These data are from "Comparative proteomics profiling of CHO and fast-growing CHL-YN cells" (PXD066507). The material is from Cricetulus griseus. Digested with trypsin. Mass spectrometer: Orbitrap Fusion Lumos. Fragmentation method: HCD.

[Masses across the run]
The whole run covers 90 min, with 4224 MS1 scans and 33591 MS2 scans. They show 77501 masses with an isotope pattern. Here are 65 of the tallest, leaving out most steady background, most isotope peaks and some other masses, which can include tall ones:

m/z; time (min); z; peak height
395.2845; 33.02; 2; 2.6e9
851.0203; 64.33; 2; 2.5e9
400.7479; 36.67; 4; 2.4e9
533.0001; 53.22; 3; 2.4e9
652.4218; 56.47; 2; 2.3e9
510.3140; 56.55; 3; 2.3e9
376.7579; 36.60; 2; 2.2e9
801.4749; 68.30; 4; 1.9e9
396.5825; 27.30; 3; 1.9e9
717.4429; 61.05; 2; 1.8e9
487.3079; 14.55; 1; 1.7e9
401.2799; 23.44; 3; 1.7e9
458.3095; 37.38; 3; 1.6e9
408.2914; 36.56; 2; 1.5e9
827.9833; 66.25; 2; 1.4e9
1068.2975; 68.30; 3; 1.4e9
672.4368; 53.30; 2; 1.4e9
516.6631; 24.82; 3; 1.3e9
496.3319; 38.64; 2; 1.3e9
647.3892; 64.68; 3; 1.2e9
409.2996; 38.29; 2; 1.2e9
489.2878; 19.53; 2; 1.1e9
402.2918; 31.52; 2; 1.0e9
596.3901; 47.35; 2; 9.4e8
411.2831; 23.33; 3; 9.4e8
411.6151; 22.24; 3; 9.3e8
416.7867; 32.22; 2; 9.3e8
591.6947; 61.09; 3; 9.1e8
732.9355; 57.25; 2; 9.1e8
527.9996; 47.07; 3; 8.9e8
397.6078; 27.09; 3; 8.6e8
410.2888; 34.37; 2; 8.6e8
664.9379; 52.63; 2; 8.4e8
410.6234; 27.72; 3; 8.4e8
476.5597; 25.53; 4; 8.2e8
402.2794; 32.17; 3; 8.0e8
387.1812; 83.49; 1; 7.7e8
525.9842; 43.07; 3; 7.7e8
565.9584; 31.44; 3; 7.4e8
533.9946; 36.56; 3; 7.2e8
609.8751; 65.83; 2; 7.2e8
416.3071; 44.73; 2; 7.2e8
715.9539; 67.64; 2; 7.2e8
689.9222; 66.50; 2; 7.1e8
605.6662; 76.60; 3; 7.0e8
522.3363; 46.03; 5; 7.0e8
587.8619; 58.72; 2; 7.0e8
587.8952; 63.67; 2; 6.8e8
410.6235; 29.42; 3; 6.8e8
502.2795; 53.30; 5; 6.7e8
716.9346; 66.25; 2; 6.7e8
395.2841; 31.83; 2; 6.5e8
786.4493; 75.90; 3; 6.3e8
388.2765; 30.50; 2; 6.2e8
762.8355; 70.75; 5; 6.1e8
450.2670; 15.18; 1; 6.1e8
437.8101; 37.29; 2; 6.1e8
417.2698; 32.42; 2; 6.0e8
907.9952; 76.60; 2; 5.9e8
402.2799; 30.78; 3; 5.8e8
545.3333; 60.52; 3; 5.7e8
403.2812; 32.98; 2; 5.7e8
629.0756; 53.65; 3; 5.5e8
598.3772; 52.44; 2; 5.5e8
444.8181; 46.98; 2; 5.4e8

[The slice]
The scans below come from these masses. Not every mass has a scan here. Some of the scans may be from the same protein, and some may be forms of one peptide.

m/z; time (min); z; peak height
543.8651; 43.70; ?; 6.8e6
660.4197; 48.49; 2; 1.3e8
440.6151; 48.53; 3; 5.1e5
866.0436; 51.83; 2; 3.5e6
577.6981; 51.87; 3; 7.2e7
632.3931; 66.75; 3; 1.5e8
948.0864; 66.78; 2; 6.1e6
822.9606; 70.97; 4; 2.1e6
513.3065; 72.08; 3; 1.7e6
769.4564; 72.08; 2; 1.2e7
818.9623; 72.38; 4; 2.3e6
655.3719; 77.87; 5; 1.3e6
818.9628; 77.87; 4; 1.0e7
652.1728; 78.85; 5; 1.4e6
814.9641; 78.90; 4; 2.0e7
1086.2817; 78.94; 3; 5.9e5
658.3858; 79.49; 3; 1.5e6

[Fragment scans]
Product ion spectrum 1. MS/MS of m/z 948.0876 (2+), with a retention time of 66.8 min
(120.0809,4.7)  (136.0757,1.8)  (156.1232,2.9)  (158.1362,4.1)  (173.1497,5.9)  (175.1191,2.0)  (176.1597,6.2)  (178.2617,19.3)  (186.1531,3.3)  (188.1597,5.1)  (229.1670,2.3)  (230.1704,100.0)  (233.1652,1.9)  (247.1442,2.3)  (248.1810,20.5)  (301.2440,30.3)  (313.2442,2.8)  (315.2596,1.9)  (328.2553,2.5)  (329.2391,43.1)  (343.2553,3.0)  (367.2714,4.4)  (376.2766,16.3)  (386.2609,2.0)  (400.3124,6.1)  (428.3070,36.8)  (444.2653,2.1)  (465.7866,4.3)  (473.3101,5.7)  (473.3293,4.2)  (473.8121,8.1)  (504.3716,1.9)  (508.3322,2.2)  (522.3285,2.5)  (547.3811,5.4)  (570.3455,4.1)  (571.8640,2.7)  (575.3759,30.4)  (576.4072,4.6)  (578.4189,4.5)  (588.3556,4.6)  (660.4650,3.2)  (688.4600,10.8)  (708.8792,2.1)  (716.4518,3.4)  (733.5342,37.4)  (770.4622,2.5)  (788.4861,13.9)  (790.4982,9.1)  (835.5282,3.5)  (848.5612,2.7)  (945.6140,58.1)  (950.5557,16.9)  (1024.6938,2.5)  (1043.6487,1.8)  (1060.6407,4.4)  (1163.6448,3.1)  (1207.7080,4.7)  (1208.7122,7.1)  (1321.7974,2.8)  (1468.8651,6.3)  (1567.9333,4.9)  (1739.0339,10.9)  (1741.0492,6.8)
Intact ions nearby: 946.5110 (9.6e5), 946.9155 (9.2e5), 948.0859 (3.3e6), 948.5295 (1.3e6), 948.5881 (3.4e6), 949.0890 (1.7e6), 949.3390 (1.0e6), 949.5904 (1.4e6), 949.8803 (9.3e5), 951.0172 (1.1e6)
Labelled peaks: immonium F = 120.0809, tag ion = 230.1704, int VF = 247.1442, a1 = 301.2440, b1 = 329.2391, y1 = 376.2766, a2 = 400.3124, b2 = 428.3070, a3 = 547.3811, int PDK(+229.16) = 570.3455, b3 = 575.3759, a4 = 660.4650, b4 = 688.4600, y2 = 733.5342, b5 = 835.5282, y3 = 848.5612, y4 = 945.6140, b6 = 950.5557, y5 = 1060.6407, y6 = 1207.7080
Proposed peptide: (+229.16)-VVFIFDPDK(+229.16)K(+229.16)
Match confidence: 99%
From: Peroxiredoxin-6 (Prdx6, A0A8C2LBB3)

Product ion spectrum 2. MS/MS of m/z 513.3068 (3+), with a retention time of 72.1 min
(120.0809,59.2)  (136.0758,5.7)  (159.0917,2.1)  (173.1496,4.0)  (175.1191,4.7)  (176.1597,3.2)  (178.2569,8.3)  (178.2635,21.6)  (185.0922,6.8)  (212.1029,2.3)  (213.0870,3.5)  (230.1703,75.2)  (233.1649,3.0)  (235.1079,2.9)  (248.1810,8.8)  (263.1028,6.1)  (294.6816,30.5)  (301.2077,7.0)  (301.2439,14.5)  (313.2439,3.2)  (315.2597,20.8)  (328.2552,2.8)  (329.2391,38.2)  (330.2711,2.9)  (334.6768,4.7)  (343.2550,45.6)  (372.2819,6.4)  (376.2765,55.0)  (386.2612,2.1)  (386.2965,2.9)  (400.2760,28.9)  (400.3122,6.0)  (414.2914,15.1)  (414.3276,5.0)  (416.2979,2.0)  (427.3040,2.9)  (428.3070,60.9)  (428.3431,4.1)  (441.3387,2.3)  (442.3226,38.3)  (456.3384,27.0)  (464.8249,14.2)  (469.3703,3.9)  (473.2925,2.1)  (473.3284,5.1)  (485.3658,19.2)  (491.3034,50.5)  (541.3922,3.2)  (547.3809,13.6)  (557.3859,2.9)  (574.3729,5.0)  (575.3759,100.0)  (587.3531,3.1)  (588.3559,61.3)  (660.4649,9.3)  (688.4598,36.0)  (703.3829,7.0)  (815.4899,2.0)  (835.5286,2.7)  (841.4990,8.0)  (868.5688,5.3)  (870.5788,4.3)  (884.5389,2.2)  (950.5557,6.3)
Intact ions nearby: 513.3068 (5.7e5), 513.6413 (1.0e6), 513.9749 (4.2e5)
Compared with scan 1, the neutral mass is about 357.26 Da lighter. The peaks in common include that scan's b1, b2, b3, b4, b5, b6 and y1. Moved by the same mass: that scan's y3 to 491.3034 (y2 here), y4 to 588.3559 (y3 here), y5 to 703.3829 (y4 here).
Labelled peaks: immonium F = 120.0809, int DP-CO = 185.0922, int DP = 213.0870, tag ion = 230.1703, int FD-CO = 235.1079, int FD = 263.1028, y3++ = 294.6816, a1 = 301.2439, b1 = 329.2391, y1 = 376.2765, a2 = 400.3122, b2 = 428.3070, y2-H2O = 473.2925, y2 = 491.3034, a3 = 547.3809, b3 = 575.3759, y3 = 588.3559, a4 = 660.4649, b4 = 688.4598, y4 = 703.3829, b5 = 835.5286, b6 = 950.5557
Proposed peptide: (+229.16)-VVFIFDPDK(+229.16)
Match confidence: 99%
From: Peroxiredoxin-6 (Prdx6, A0A8C2LBB3)

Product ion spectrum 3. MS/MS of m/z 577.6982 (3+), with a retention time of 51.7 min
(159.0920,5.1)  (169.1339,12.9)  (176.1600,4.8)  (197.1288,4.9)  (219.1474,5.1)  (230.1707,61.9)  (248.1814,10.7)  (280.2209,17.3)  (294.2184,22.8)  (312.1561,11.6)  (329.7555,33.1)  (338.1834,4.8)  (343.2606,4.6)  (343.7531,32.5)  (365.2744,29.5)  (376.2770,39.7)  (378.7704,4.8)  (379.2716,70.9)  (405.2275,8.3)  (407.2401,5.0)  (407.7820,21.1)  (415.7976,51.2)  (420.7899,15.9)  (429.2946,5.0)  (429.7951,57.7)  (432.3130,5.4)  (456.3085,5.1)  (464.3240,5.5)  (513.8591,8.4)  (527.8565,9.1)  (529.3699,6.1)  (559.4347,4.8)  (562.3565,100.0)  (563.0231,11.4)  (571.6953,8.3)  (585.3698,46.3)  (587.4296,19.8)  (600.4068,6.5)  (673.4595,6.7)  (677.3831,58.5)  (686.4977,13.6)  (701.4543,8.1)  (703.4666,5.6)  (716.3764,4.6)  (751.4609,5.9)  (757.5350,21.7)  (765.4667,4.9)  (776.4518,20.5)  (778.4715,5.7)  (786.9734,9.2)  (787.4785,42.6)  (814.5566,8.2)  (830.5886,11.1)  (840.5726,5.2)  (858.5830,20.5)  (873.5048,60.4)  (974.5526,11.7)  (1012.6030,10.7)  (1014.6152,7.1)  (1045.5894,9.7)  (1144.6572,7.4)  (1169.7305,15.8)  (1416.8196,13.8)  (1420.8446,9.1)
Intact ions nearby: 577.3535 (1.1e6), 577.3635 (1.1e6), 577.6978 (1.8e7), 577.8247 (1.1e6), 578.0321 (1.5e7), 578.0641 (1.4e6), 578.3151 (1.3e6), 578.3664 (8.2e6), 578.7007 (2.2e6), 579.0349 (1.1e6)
Labelled peaks: immonium W = 159.0920, int PV-CO = 169.1339, int PV = 197.1288, tag ion = 230.1707, b1++ = 294.2184, int PVD = 312.1561, b2++ = 343.7531, y1 = 376.2770, b3++ = 379.2716, b4-H2O++ = 420.7899, b4++ = 429.7951, b6++ = 527.8565, a1 = 559.4347, y2 = 562.3565, prec-H2O+++ = 571.6953, b7++ = 585.3698, b1 = 587.4296, y3 = 677.3831, b2 = 686.4977, b3 = 757.5350, y4 = 776.4518, a4 = 830.5886, b4-H2O = 840.5726, b4 = 858.5830, y5 = 873.5048, y6 = 974.5526, y7 = 1045.5894, y8 = 1144.6572, b7 = 1169.7305
Proposed peptide: (+229.16)-K(+229.16)VATPVDWK(+229.16)
Match confidence: 99%
From: Peroxiredoxin-6 (Prdx6, A0A8C2LBB3)

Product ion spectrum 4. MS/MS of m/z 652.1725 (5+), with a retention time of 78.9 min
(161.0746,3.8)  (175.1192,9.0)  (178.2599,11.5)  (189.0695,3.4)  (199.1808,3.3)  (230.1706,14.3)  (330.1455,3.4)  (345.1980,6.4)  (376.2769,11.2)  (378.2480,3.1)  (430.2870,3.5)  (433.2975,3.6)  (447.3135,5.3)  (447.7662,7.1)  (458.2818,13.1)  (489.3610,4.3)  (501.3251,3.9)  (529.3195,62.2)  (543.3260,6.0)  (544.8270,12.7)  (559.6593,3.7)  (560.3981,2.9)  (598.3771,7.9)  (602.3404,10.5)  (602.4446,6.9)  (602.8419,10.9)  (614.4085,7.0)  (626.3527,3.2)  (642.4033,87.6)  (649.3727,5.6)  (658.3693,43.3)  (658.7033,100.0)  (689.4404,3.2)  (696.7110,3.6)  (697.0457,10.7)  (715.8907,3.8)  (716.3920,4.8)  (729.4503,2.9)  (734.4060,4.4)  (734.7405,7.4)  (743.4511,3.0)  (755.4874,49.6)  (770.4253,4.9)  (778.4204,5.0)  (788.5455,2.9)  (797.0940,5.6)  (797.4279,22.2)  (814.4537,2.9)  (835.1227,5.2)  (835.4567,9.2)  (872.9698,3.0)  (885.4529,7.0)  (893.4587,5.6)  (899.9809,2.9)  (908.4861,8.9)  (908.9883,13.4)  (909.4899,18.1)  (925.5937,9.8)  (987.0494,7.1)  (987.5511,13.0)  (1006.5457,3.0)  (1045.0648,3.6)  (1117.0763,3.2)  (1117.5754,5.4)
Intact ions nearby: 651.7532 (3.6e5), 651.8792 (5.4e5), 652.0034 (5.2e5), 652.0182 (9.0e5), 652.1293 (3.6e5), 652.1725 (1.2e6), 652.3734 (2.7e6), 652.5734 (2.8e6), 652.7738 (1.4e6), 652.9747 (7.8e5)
Labelled peaks: int GM-CO = 161.0746, y1 = 175.1192, int GM = 189.0695, tag ion = 230.1706, b1 = 345.1980, a2 = 430.2870, b2 = 458.2818, a3 = 501.3251, b3 = 529.3195, y5 = 543.3260, y8++ = 544.8270, y9++ = 602.3404, y9++ isotope = 602.8419, a4 = 614.4085, b4 = 642.4033, y14+++ = 658.3693, y14+++ isotope = 658.7033, y15+++ = 696.7110, y16+++ = 734.4060, y16+++ isotope = 734.7405, b5 = 755.4874, int PAEK(+229.16)D = 770.4253, y18+++ = 797.0940, int PAEK(+229.16)DD = 885.4529, b7 = 925.5937, y14++ = 987.0494, y14++ isotope = 987.5511
Proposed peptide: (+229.16)-DLAILLGMLDPAEK(+229.16)DDK(+229.16)GMPVTAR
Match confidence: 99%
From: Peroxiredoxin-6 (Prdx6, A0A8C2LBB3)

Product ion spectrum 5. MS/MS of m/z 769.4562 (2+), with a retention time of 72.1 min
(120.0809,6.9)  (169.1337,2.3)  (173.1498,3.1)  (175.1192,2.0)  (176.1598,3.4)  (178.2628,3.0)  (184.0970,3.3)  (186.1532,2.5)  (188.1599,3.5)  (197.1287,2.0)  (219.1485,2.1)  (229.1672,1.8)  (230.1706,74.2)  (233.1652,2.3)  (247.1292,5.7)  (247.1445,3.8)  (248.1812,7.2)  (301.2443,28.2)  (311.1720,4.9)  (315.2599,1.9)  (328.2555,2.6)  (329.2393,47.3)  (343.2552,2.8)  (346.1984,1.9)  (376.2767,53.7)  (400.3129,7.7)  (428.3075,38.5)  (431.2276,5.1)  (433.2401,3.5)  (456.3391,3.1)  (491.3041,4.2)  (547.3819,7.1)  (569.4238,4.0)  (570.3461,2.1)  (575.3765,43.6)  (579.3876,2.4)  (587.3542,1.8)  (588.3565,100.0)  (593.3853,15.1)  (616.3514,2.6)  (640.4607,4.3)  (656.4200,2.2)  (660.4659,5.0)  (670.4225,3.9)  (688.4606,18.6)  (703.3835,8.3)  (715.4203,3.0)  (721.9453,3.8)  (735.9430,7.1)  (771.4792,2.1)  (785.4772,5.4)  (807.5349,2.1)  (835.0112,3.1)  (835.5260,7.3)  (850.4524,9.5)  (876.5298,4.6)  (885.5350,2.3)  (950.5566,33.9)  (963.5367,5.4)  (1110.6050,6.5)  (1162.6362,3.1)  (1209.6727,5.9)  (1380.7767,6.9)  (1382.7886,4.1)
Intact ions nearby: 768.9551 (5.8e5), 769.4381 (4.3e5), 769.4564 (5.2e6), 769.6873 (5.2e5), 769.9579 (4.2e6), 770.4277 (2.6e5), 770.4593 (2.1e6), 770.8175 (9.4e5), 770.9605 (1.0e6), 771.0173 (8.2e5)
Same neutral mass as scan 2, in a different charge state and at about the same time. Shared peaks include that scan's b3, b4, b5, b6, y1, y2, y3 and y4.
Labelled peaks: immonium F = 120.0809, int VF-CO = 219.1485, tag ion = 230.1706, int VF = 247.1445, a1 = 301.2443, b1 = 329.2393, y1 = 376.2767, a2 = 400.3129, b2 = 428.3075, y2 = 491.3041, a3 = 547.3819, y3-H2O = 570.3461, b3 = 575.3765, y3 = 588.3565, a4 = 660.4659, b4 = 688.4606, y4 = 703.3835, a5 = 807.5349, b5 = 835.5260, y5 = 850.4524, b6 = 950.5566, y6 = 963.5367, y7 = 1110.6050, b8 = 1162.6362, y8 = 1209.6727
Proposed peptide: (+229.16)-VVFIFDPDK(+229.16)
Match confidence: 99%
From: Peroxiredoxin-6 (Prdx6, A0A8C2LBB3)

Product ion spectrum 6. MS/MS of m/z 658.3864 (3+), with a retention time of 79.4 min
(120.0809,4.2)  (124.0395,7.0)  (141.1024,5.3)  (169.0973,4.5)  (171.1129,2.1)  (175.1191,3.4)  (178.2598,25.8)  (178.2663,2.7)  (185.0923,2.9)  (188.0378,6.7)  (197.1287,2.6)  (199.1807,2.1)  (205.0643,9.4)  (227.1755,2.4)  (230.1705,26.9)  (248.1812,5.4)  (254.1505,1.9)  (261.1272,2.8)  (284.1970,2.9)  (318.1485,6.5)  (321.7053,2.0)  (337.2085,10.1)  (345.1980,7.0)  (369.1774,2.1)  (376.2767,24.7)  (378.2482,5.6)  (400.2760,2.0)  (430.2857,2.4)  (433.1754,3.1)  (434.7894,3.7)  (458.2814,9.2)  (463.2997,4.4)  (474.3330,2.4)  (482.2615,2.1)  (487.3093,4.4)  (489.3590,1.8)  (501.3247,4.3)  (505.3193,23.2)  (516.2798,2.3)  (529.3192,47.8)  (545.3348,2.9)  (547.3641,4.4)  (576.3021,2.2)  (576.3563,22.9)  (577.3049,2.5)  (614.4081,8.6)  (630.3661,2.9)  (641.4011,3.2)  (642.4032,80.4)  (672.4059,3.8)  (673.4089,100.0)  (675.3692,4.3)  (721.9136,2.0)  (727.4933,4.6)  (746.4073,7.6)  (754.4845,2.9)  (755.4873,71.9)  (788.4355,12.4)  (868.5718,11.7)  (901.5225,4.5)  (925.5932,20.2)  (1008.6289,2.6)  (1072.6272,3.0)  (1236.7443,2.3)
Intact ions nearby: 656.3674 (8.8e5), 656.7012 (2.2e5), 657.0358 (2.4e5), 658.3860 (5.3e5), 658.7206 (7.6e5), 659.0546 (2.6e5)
Relative to scan 4, the neutral mass is about 1283.69 Da lighter. Recurring here: scan 4's b1, b2, b3, b4, b5 and b7.
Labelled peaks: int PA-CO = 141.1024, int PA = 169.0973, int LG = 171.1129, int IL-CO = 199.1807, int GM(+15.99) = 205.0643, int IL = 227.1755, tag ion = 230.1705, int M(+15.99)L = 261.1272, int LLG = 284.1970, int LGM(+15.99) = 318.1485, y4++ = 337.2085, b1 = 345.1980, y1 = 376.2767, a2 = 430.2857, int GM(+15.99)LD = 433.1754, b2 = 458.2814, y2-H2O = 487.3093, a3 = 501.3247, y2 = 505.3193, b3 = 529.3192, y3 = 576.3563, a4 = 614.4081, b4 = 642.4032, y4 = 673.4089, a5 = 727.4933, b5 = 755.4873, y5 = 788.4355, b6 = 868.5718, y6 = 901.5225, b7 = 925.5932, b8-CH4SO = 1008.6289, b8 = 1072.6272, b10-CH4SO = 1236.7443
Proposed peptide: (+229.16)-DLAILLGM(+15.99)LDPAEK(+229.16)
Match confidence: 99%
From: Peroxiredoxin-6 (Prdx6, A0A8C2LBB3)

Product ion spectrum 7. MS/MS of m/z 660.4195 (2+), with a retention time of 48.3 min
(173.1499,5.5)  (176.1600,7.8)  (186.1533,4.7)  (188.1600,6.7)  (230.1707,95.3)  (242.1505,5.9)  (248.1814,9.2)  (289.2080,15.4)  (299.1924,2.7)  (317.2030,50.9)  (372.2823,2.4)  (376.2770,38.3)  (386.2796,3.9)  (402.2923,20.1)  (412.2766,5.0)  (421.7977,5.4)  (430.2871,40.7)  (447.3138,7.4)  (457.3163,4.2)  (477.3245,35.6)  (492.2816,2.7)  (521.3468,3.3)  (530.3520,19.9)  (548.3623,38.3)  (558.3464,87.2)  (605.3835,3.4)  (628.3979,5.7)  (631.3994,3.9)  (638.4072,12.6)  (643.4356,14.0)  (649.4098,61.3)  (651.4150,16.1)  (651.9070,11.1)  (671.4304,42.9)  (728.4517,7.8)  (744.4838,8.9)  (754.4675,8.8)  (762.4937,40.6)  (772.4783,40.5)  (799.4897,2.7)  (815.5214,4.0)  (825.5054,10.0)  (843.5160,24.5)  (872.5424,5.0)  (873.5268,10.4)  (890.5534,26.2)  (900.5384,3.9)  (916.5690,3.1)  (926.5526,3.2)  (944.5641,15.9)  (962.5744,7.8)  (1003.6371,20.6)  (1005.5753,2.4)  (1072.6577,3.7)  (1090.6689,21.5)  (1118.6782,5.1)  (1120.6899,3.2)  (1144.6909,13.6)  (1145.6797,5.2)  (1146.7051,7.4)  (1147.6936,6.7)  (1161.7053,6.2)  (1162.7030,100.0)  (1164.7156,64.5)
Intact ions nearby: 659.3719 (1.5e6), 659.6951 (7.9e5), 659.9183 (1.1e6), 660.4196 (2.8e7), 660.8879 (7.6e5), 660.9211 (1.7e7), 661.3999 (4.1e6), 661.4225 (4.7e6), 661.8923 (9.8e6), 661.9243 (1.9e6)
Labelled peaks: tag ion = 230.1707, int LQ = 242.1505, a1 = 289.2080, b1 = 317.2030, y1 = 376.2770, a2 = 402.2923, b2-H2O = 412.2766, b2 = 430.2871, y2 = 477.3245, a3 = 530.3520, y3 = 548.3623, b3 = 558.3464, y4-H2O = 631.3994, a4 = 643.4356, y4 = 649.4098, prec-H2O++ = 651.4150, prec-NH3++ = 651.9070, b4 = 671.4304, y5-H2O = 744.4838, b5-H2O = 754.4675, y5 = 762.4937, b5 = 772.4783, a6 = 815.5214, b6-H2O = 825.5054, b6 = 843.5160, y6-H2O = 872.5424, y6-NH3 = 873.5268, y6 = 890.5534, a7 = 916.5690, b7-H2O = 926.5526, b7 = 944.5641, y7 = 1003.6371
Proposed peptide: (+229.16)-SLQLTATK(+229.16)
Match confidence: 98%
From: Peroxiredoxin-6 (Prdx6, A0A8C2LBB3)

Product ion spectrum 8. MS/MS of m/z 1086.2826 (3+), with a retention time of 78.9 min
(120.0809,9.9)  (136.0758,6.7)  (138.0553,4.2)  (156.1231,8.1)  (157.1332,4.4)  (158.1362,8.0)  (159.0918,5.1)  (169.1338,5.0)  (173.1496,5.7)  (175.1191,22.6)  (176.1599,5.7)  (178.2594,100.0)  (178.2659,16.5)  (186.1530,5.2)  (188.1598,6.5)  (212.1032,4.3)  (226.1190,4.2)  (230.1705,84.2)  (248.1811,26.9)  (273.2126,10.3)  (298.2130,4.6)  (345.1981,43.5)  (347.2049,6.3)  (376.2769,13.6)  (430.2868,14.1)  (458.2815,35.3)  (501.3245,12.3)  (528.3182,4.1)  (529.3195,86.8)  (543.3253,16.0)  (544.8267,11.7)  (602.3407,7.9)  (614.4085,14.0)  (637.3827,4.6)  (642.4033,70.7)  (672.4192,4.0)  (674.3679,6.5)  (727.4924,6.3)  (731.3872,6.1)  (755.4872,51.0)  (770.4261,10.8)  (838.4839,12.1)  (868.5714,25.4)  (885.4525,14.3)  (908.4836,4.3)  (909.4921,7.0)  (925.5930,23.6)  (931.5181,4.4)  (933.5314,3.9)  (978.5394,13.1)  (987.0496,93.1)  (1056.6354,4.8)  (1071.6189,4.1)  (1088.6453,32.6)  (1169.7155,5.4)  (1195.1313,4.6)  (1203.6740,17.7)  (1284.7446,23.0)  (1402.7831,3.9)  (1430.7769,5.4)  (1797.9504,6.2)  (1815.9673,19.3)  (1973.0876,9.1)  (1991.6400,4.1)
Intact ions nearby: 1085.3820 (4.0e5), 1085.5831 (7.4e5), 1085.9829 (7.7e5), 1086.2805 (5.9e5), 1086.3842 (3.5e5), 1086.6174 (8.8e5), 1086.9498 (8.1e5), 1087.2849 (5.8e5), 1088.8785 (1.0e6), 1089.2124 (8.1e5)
The same neutral mass as scan 4, at another charge and at about the same time. Recurring here: scan 4's b4, b5, b7, y1, y5, y8++, y9++ and y14++.
Labelled peaks: y1 = 175.1191, tag ion = 230.1705, int LAI = 298.2130, b1 = 345.1981, y3 = 347.2049, a2 = 430.2868, b2 = 458.2815, a3 = 501.3245, b3 = 529.3195, y5 = 543.3253, y8++ = 544.8267, y9++ = 602.3407, a4 = 614.4085, b4 = 642.4033, y6 = 674.3679, a5 = 727.4924, y7 = 731.3872, b5 = 755.4872, int PAEK(+229.16)D = 770.4261, y11++ = 838.4839, b6 = 868.5714, int PAEK(+229.16)DD = 885.4525, b7 = 925.5930, y14-NH3++ = 978.5394, y14++ = 987.0496, b8 = 1056.6354, y8-NH3 = 1071.6189, y8 = 1088.6453, b9 = 1169.7155, y18++ = 1195.1313, y9 = 1203.6740, b10 = 1284.7446, y14 = 1973.0876
Proposed peptide: (+229.16)-DLAILLGMLDPAEK(+229.16)DDK(+229.16)GMPVTAR
Match confidence: 99%
From: Peroxiredoxin-6 (Prdx6, A0A8C2LBB3)

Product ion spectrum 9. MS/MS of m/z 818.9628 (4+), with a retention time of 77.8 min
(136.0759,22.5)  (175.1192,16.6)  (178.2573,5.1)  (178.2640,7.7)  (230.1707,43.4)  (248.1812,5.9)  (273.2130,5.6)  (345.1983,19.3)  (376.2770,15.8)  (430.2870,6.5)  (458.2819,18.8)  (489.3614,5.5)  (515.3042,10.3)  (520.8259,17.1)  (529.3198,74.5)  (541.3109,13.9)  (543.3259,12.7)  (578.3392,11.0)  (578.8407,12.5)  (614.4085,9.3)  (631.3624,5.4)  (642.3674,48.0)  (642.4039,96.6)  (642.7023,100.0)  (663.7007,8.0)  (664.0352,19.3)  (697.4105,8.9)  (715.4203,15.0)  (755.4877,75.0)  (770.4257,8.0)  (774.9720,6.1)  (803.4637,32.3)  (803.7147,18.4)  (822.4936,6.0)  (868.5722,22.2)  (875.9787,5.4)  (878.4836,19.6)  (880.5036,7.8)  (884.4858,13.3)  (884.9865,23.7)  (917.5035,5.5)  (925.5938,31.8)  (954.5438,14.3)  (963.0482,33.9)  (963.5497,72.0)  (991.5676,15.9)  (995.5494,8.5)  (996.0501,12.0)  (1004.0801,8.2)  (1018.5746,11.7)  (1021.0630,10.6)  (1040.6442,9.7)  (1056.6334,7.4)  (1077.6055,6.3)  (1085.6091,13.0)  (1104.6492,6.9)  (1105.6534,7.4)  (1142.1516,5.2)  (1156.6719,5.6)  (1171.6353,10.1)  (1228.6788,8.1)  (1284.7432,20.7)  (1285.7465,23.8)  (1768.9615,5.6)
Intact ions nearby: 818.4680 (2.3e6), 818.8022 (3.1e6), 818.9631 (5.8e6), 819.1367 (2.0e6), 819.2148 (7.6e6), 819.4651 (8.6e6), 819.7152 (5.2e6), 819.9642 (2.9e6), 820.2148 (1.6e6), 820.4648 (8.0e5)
Compared with scan 4, the neutral mass is about 16.00 Da heavier. The peaks in common include that scan's b1, b2, b3, b4, b5, b7, y1 and y5. Shifted by that mass, divided by the ion's charge: that scan's y14+++ to 663.7007.
Labelled peaks: y1 = 175.1192, tag ion = 230.1707, b1 = 345.1983, a2 = 430.2870, b2 = 458.2819, b3 = 529.3198, y5 = 543.3259, a4 = 614.4085, b4 = 642.4039, y14+++ = 663.7007, b5 = 755.4877, int PAEK(+229.16)D = 770.4257, b6 = 868.5722, b7 = 925.5938, b15-H2O++ = 1018.5746, y8-CH4SO = 1040.6442, b8 = 1056.6334, y8 = 1104.6492, y8 isotope = 1105.6534, b10 = 1284.7432, b10 isotope = 1285.7465
Proposed peptide: (+229.16)-DLAILLGMLDPAEK(+229.16)DDK(+229.16)GM(+15.99)PVTAR
Match confidence: 99%
From: Peroxiredoxin-6 (Prdx6, A0A8C2LBB3)

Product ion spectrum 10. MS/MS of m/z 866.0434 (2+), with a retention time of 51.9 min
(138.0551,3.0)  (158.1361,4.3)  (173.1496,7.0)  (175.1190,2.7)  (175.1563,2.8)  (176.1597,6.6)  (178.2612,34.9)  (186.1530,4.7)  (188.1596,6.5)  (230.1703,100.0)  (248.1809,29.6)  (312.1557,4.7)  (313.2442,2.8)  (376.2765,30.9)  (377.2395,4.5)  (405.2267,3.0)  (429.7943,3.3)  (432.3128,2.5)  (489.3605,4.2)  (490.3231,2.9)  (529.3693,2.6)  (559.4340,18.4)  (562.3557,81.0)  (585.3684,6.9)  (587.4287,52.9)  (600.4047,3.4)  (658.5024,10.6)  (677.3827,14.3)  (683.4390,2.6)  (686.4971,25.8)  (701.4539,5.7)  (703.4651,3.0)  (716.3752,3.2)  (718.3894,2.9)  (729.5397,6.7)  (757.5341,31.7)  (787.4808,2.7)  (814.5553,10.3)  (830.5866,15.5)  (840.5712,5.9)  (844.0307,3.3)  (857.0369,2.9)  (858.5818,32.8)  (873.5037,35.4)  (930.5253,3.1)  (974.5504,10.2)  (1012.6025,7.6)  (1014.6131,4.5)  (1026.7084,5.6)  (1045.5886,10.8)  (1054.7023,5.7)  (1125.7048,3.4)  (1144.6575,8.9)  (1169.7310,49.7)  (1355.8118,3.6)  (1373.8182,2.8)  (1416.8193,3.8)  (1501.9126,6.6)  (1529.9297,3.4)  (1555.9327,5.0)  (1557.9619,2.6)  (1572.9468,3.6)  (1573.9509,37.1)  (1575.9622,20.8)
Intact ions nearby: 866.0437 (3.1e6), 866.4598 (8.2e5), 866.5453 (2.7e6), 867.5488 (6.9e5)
The same neutral mass as scan 3, in a different charge state and at about the same time. Shared peaks include scan 3's b7++, y1, y2, y3, y5, y6, y7 and y8.
Labelled peaks: tag ion = 230.1703, int PVD = 312.1557, y1 = 376.2765, b4++ = 429.7943, a1 = 559.4340, y2 = 562.3557, b7++ = 585.3684, b1 = 587.4287, a2 = 658.5024, y3 = 677.3827, b2 = 686.4971, a3 = 729.5397, b3 = 757.5341, a4 = 830.5866, b4-H2O = 840.5712, prec-H2O++ = 857.0369, b4 = 858.5818, y5 = 873.5037, y6 = 974.5504, a6 = 1026.7084, y7 = 1045.5886, b6 = 1054.7023, y8 = 1144.6575, b7 = 1169.7310, b8 = 1355.8118
Proposed peptide: (+229.16)-K(+229.16)VATPVDWK(+229.16)
Match confidence: 99%
From: Peroxiredoxin-6 (Prdx6, A0A8C2LBB3)

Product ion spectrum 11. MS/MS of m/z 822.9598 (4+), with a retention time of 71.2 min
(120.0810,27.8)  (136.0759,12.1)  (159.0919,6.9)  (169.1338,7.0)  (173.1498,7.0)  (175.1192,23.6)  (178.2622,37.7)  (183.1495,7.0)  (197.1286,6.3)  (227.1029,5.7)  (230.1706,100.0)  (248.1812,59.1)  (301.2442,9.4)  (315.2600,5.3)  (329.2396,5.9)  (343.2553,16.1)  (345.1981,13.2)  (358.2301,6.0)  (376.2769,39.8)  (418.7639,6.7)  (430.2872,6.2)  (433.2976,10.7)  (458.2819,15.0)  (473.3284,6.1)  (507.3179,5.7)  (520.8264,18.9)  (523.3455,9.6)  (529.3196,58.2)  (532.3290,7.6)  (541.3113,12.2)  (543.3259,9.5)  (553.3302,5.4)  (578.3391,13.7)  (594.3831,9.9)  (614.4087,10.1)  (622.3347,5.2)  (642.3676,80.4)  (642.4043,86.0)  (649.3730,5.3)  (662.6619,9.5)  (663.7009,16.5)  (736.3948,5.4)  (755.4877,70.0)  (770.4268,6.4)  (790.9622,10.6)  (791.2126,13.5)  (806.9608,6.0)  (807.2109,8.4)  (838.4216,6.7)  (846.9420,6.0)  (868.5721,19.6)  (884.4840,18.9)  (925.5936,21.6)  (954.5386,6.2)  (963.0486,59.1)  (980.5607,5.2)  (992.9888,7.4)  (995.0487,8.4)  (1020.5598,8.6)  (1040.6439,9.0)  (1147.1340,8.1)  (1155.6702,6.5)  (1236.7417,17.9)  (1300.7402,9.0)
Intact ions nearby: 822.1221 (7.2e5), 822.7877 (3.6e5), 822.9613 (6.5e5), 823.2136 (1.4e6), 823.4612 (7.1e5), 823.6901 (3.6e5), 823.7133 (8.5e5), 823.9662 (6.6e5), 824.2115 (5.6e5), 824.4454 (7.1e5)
Against scan 9, the neutral mass is about 15.99 Da heavier. Recurring here: scan 9's b3, b4, b5, b6, b7, y1, y5 and y14+++. Shifted by that mass: scan 9's b10 to 1300.7402.
Labelled peaks: y1 = 175.1192, tag ion = 230.1706, b1 = 345.1981, a2 = 430.2872, b2 = 458.2819, b3 = 529.3196, y5 = 543.3259, a4 = 614.4087, b4 = 642.4043, y14+++ = 663.7009, b5 = 755.4877, int PAEK(+229.16)D = 770.4268, prec-CH4SO++++ = 806.9608, prec-CH4SO++++ isotope = 807.2109, b6 = 868.5721, b7 = 925.5936, y14-CH4SO++ = 963.0486, y14++ = 995.0487, y8-CH4SO = 1040.6439, y9-CH4SO = 1155.6702, b10-CH4SO = 1236.7417, b10 = 1300.7402
Proposed peptide: (+229.16)-DLAILLGM(+15.99)LDPAEK(+229.16)DDK(+229.16)GM(+15.99)PVTAR
Match confidence: 90%
From: Peroxiredoxin-6 (Prdx6, A0A8C2LBB3)

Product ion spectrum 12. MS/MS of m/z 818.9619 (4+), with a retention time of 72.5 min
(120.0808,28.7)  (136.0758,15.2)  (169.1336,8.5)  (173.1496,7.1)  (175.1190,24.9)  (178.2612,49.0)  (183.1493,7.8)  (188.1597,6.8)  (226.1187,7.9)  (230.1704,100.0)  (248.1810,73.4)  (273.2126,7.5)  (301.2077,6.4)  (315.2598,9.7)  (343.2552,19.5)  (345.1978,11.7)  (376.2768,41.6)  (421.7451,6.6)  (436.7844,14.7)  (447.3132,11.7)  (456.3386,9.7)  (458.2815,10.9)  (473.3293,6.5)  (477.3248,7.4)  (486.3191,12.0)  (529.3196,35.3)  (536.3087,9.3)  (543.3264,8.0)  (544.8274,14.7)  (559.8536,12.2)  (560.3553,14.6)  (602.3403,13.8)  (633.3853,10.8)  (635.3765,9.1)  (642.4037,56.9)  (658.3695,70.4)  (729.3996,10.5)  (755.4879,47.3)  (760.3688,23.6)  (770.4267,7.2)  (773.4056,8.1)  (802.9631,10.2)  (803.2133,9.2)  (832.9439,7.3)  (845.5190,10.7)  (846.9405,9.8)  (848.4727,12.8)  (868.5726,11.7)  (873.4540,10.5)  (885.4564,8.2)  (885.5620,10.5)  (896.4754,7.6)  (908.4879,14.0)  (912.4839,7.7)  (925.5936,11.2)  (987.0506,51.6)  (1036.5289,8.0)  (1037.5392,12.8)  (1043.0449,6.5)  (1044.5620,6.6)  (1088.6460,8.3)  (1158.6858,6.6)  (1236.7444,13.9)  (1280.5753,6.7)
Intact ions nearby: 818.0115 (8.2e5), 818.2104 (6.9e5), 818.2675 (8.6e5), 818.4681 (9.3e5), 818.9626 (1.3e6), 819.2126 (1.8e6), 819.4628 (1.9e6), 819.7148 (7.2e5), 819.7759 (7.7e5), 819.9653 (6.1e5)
Same precursor as scan 9, but 5 min earlier. A modification may sit on another residue here, which would move the fragments between the two sites. Shared peaks include scan 9's b2, b3, b4, b5, b6, b7, y1 and y5.
Labelled peaks: y1 = 175.1190, tag ion = 230.1704, b1 = 345.1978, b2 = 458.2815, b3 = 529.3196, y8-NH3++ = 536.3087, y5 = 543.3264, y8++ = 544.8274, y9++ = 602.3403, b4 = 642.4037, y14+++ = 658.3695, b5 = 755.4879, int PAEK(+229.16)D = 770.4267, prec-CH4SO++++ = 802.9631, prec-CH4SO++++ isotope = 803.2133, b6 = 868.5726, int PAEK(+229.16)DD = 885.4564, b7 = 925.5936, y14++ = 987.0506, y15++ = 1044.5620, y8 = 1088.6460, b10-CH4SO = 1236.7444
Proposed peptide: (+229.16)-DLAILLGM(+15.99)LDPAEK(+229.16)DDK(+229.16)GMPVTAR
Match confidence: 99%
From: Peroxiredoxin-6 (Prdx6, A0A8C2LBB3)

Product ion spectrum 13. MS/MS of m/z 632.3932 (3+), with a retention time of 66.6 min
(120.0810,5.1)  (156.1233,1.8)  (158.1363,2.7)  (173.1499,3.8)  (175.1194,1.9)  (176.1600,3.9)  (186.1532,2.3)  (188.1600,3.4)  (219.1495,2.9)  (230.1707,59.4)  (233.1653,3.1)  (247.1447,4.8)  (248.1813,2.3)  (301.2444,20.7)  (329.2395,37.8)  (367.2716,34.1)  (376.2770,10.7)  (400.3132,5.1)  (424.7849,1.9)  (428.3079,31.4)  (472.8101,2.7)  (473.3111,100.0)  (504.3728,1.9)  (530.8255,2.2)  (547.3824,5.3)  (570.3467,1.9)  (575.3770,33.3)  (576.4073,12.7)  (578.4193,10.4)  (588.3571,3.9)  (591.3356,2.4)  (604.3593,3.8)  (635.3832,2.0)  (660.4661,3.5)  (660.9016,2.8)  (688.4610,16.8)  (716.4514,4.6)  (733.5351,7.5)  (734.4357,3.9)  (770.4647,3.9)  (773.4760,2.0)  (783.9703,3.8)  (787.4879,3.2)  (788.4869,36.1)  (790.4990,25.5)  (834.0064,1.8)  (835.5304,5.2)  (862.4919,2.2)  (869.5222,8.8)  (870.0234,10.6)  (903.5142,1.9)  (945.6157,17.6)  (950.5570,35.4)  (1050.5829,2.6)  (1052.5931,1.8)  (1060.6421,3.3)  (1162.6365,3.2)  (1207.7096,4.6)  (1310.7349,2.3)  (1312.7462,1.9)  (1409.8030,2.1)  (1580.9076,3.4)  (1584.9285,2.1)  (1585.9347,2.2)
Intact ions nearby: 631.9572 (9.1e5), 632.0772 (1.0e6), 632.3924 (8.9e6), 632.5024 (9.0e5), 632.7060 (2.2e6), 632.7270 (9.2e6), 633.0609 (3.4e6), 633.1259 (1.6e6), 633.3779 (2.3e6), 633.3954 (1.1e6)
Same neutral mass as scan 1, at another charge and at about the same time. Shared peaks include that scan's b4, b5, b6, y1, y2, y4, y5 and y6.
Labelled peaks: immonium F = 120.0810, int VF-CO = 219.1495, tag ion = 230.1707, int VF = 247.1447, a1 = 301.2444, b1 = 329.2395, y2++ = 367.2716, y1 = 376.2770, a2 = 400.3132, y3++ = 424.7849, b2 = 428.3079, y4++ = 473.3111, y5++ = 530.8255, a3 = 547.3824, int PDK(+229.16) = 570.3467, b3 = 575.3770, y6++ = 604.3593, a4 = 660.4661, y7++ = 660.9016, b4 = 688.4610, y2 = 733.5351, y8++ = 734.4357, y9++ = 783.9703, b5 = 835.5304, y4 = 945.6157, b6 = 950.5570, y5 = 1060.6421, b8 = 1162.6365, y6 = 1207.7096
Proposed peptide: (+229.16)-VVFIFDPDK(+229.16)K(+229.16)
Match confidence: 99%
From: Peroxiredoxin-6 (Prdx6, A0A8C2LBB3)

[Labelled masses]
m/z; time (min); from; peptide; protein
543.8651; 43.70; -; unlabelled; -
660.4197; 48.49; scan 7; (+229.16)-SLQLTATK(+229.16); Prdx6
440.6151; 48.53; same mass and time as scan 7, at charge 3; (+229.16)-SLQLTATK(+229.16); Prdx6
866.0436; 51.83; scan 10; (+229.16)-K(+229.16)VATPVDWK(+229.16); Prdx6
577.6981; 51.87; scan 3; (+229.16)-K(+229.16)VATPVDWK(+229.16); Prdx6
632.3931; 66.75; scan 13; (+229.16)-VVFIFDPDK(+229.16)K(+229.16); Prdx6
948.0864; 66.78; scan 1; (+229.16)-VVFIFDPDK(+229.16)K(+229.16); Prdx6
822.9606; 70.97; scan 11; (+229.16)-DLAILLGM(+15.99)LDPAEK(+229.16)DDK(+229.16)GM(+15.99)PVTAR; Prdx6
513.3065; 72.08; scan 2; (+229.16)-VVFIFDPDK(+229.16); Prdx6
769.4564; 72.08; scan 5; (+229.16)-VVFIFDPDK(+229.16); Prdx6
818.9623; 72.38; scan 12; (+229.16)-DLAILLGM(+15.99)LDPAEK(+229.16)DDK(+229.16)GMPVTAR; Prdx6
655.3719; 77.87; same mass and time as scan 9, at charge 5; (+229.16)-DLAILLGMLDPAEK(+229.16)DDK(+229.16)GM(+15.99)PVTAR; Prdx6
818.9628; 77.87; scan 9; (+229.16)-DLAILLGMLDPAEK(+229.16)DDK(+229.16)GM(+15.99)PVTAR; Prdx6
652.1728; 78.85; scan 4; (+229.16)-DLAILLGMLDPAEK(+229.16)DDK(+229.16)GMPVTAR; Prdx6
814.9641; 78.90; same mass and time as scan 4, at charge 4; (+229.16)-DLAILLGMLDPAEK(+229.16)DDK(+229.16)GMPVTAR; Prdx6
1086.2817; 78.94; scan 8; (+229.16)-DLAILLGMLDPAEK(+229.16)DDK(+229.16)GMPVTAR; Prdx6
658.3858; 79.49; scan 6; (+229.16)-DLAILLGM(+15.99)LDPAEK(+229.16); Prdx6

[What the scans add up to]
- Scans 1, 2, 3, 4, 5, 6, 7, 8, 9, 10, 11, 12 and 13: 6 peptides of Peroxiredoxin-6 (Prdx6, A0A8C2LBB3). These scans cover residues 109-142 and 166-182 of its 224 residues.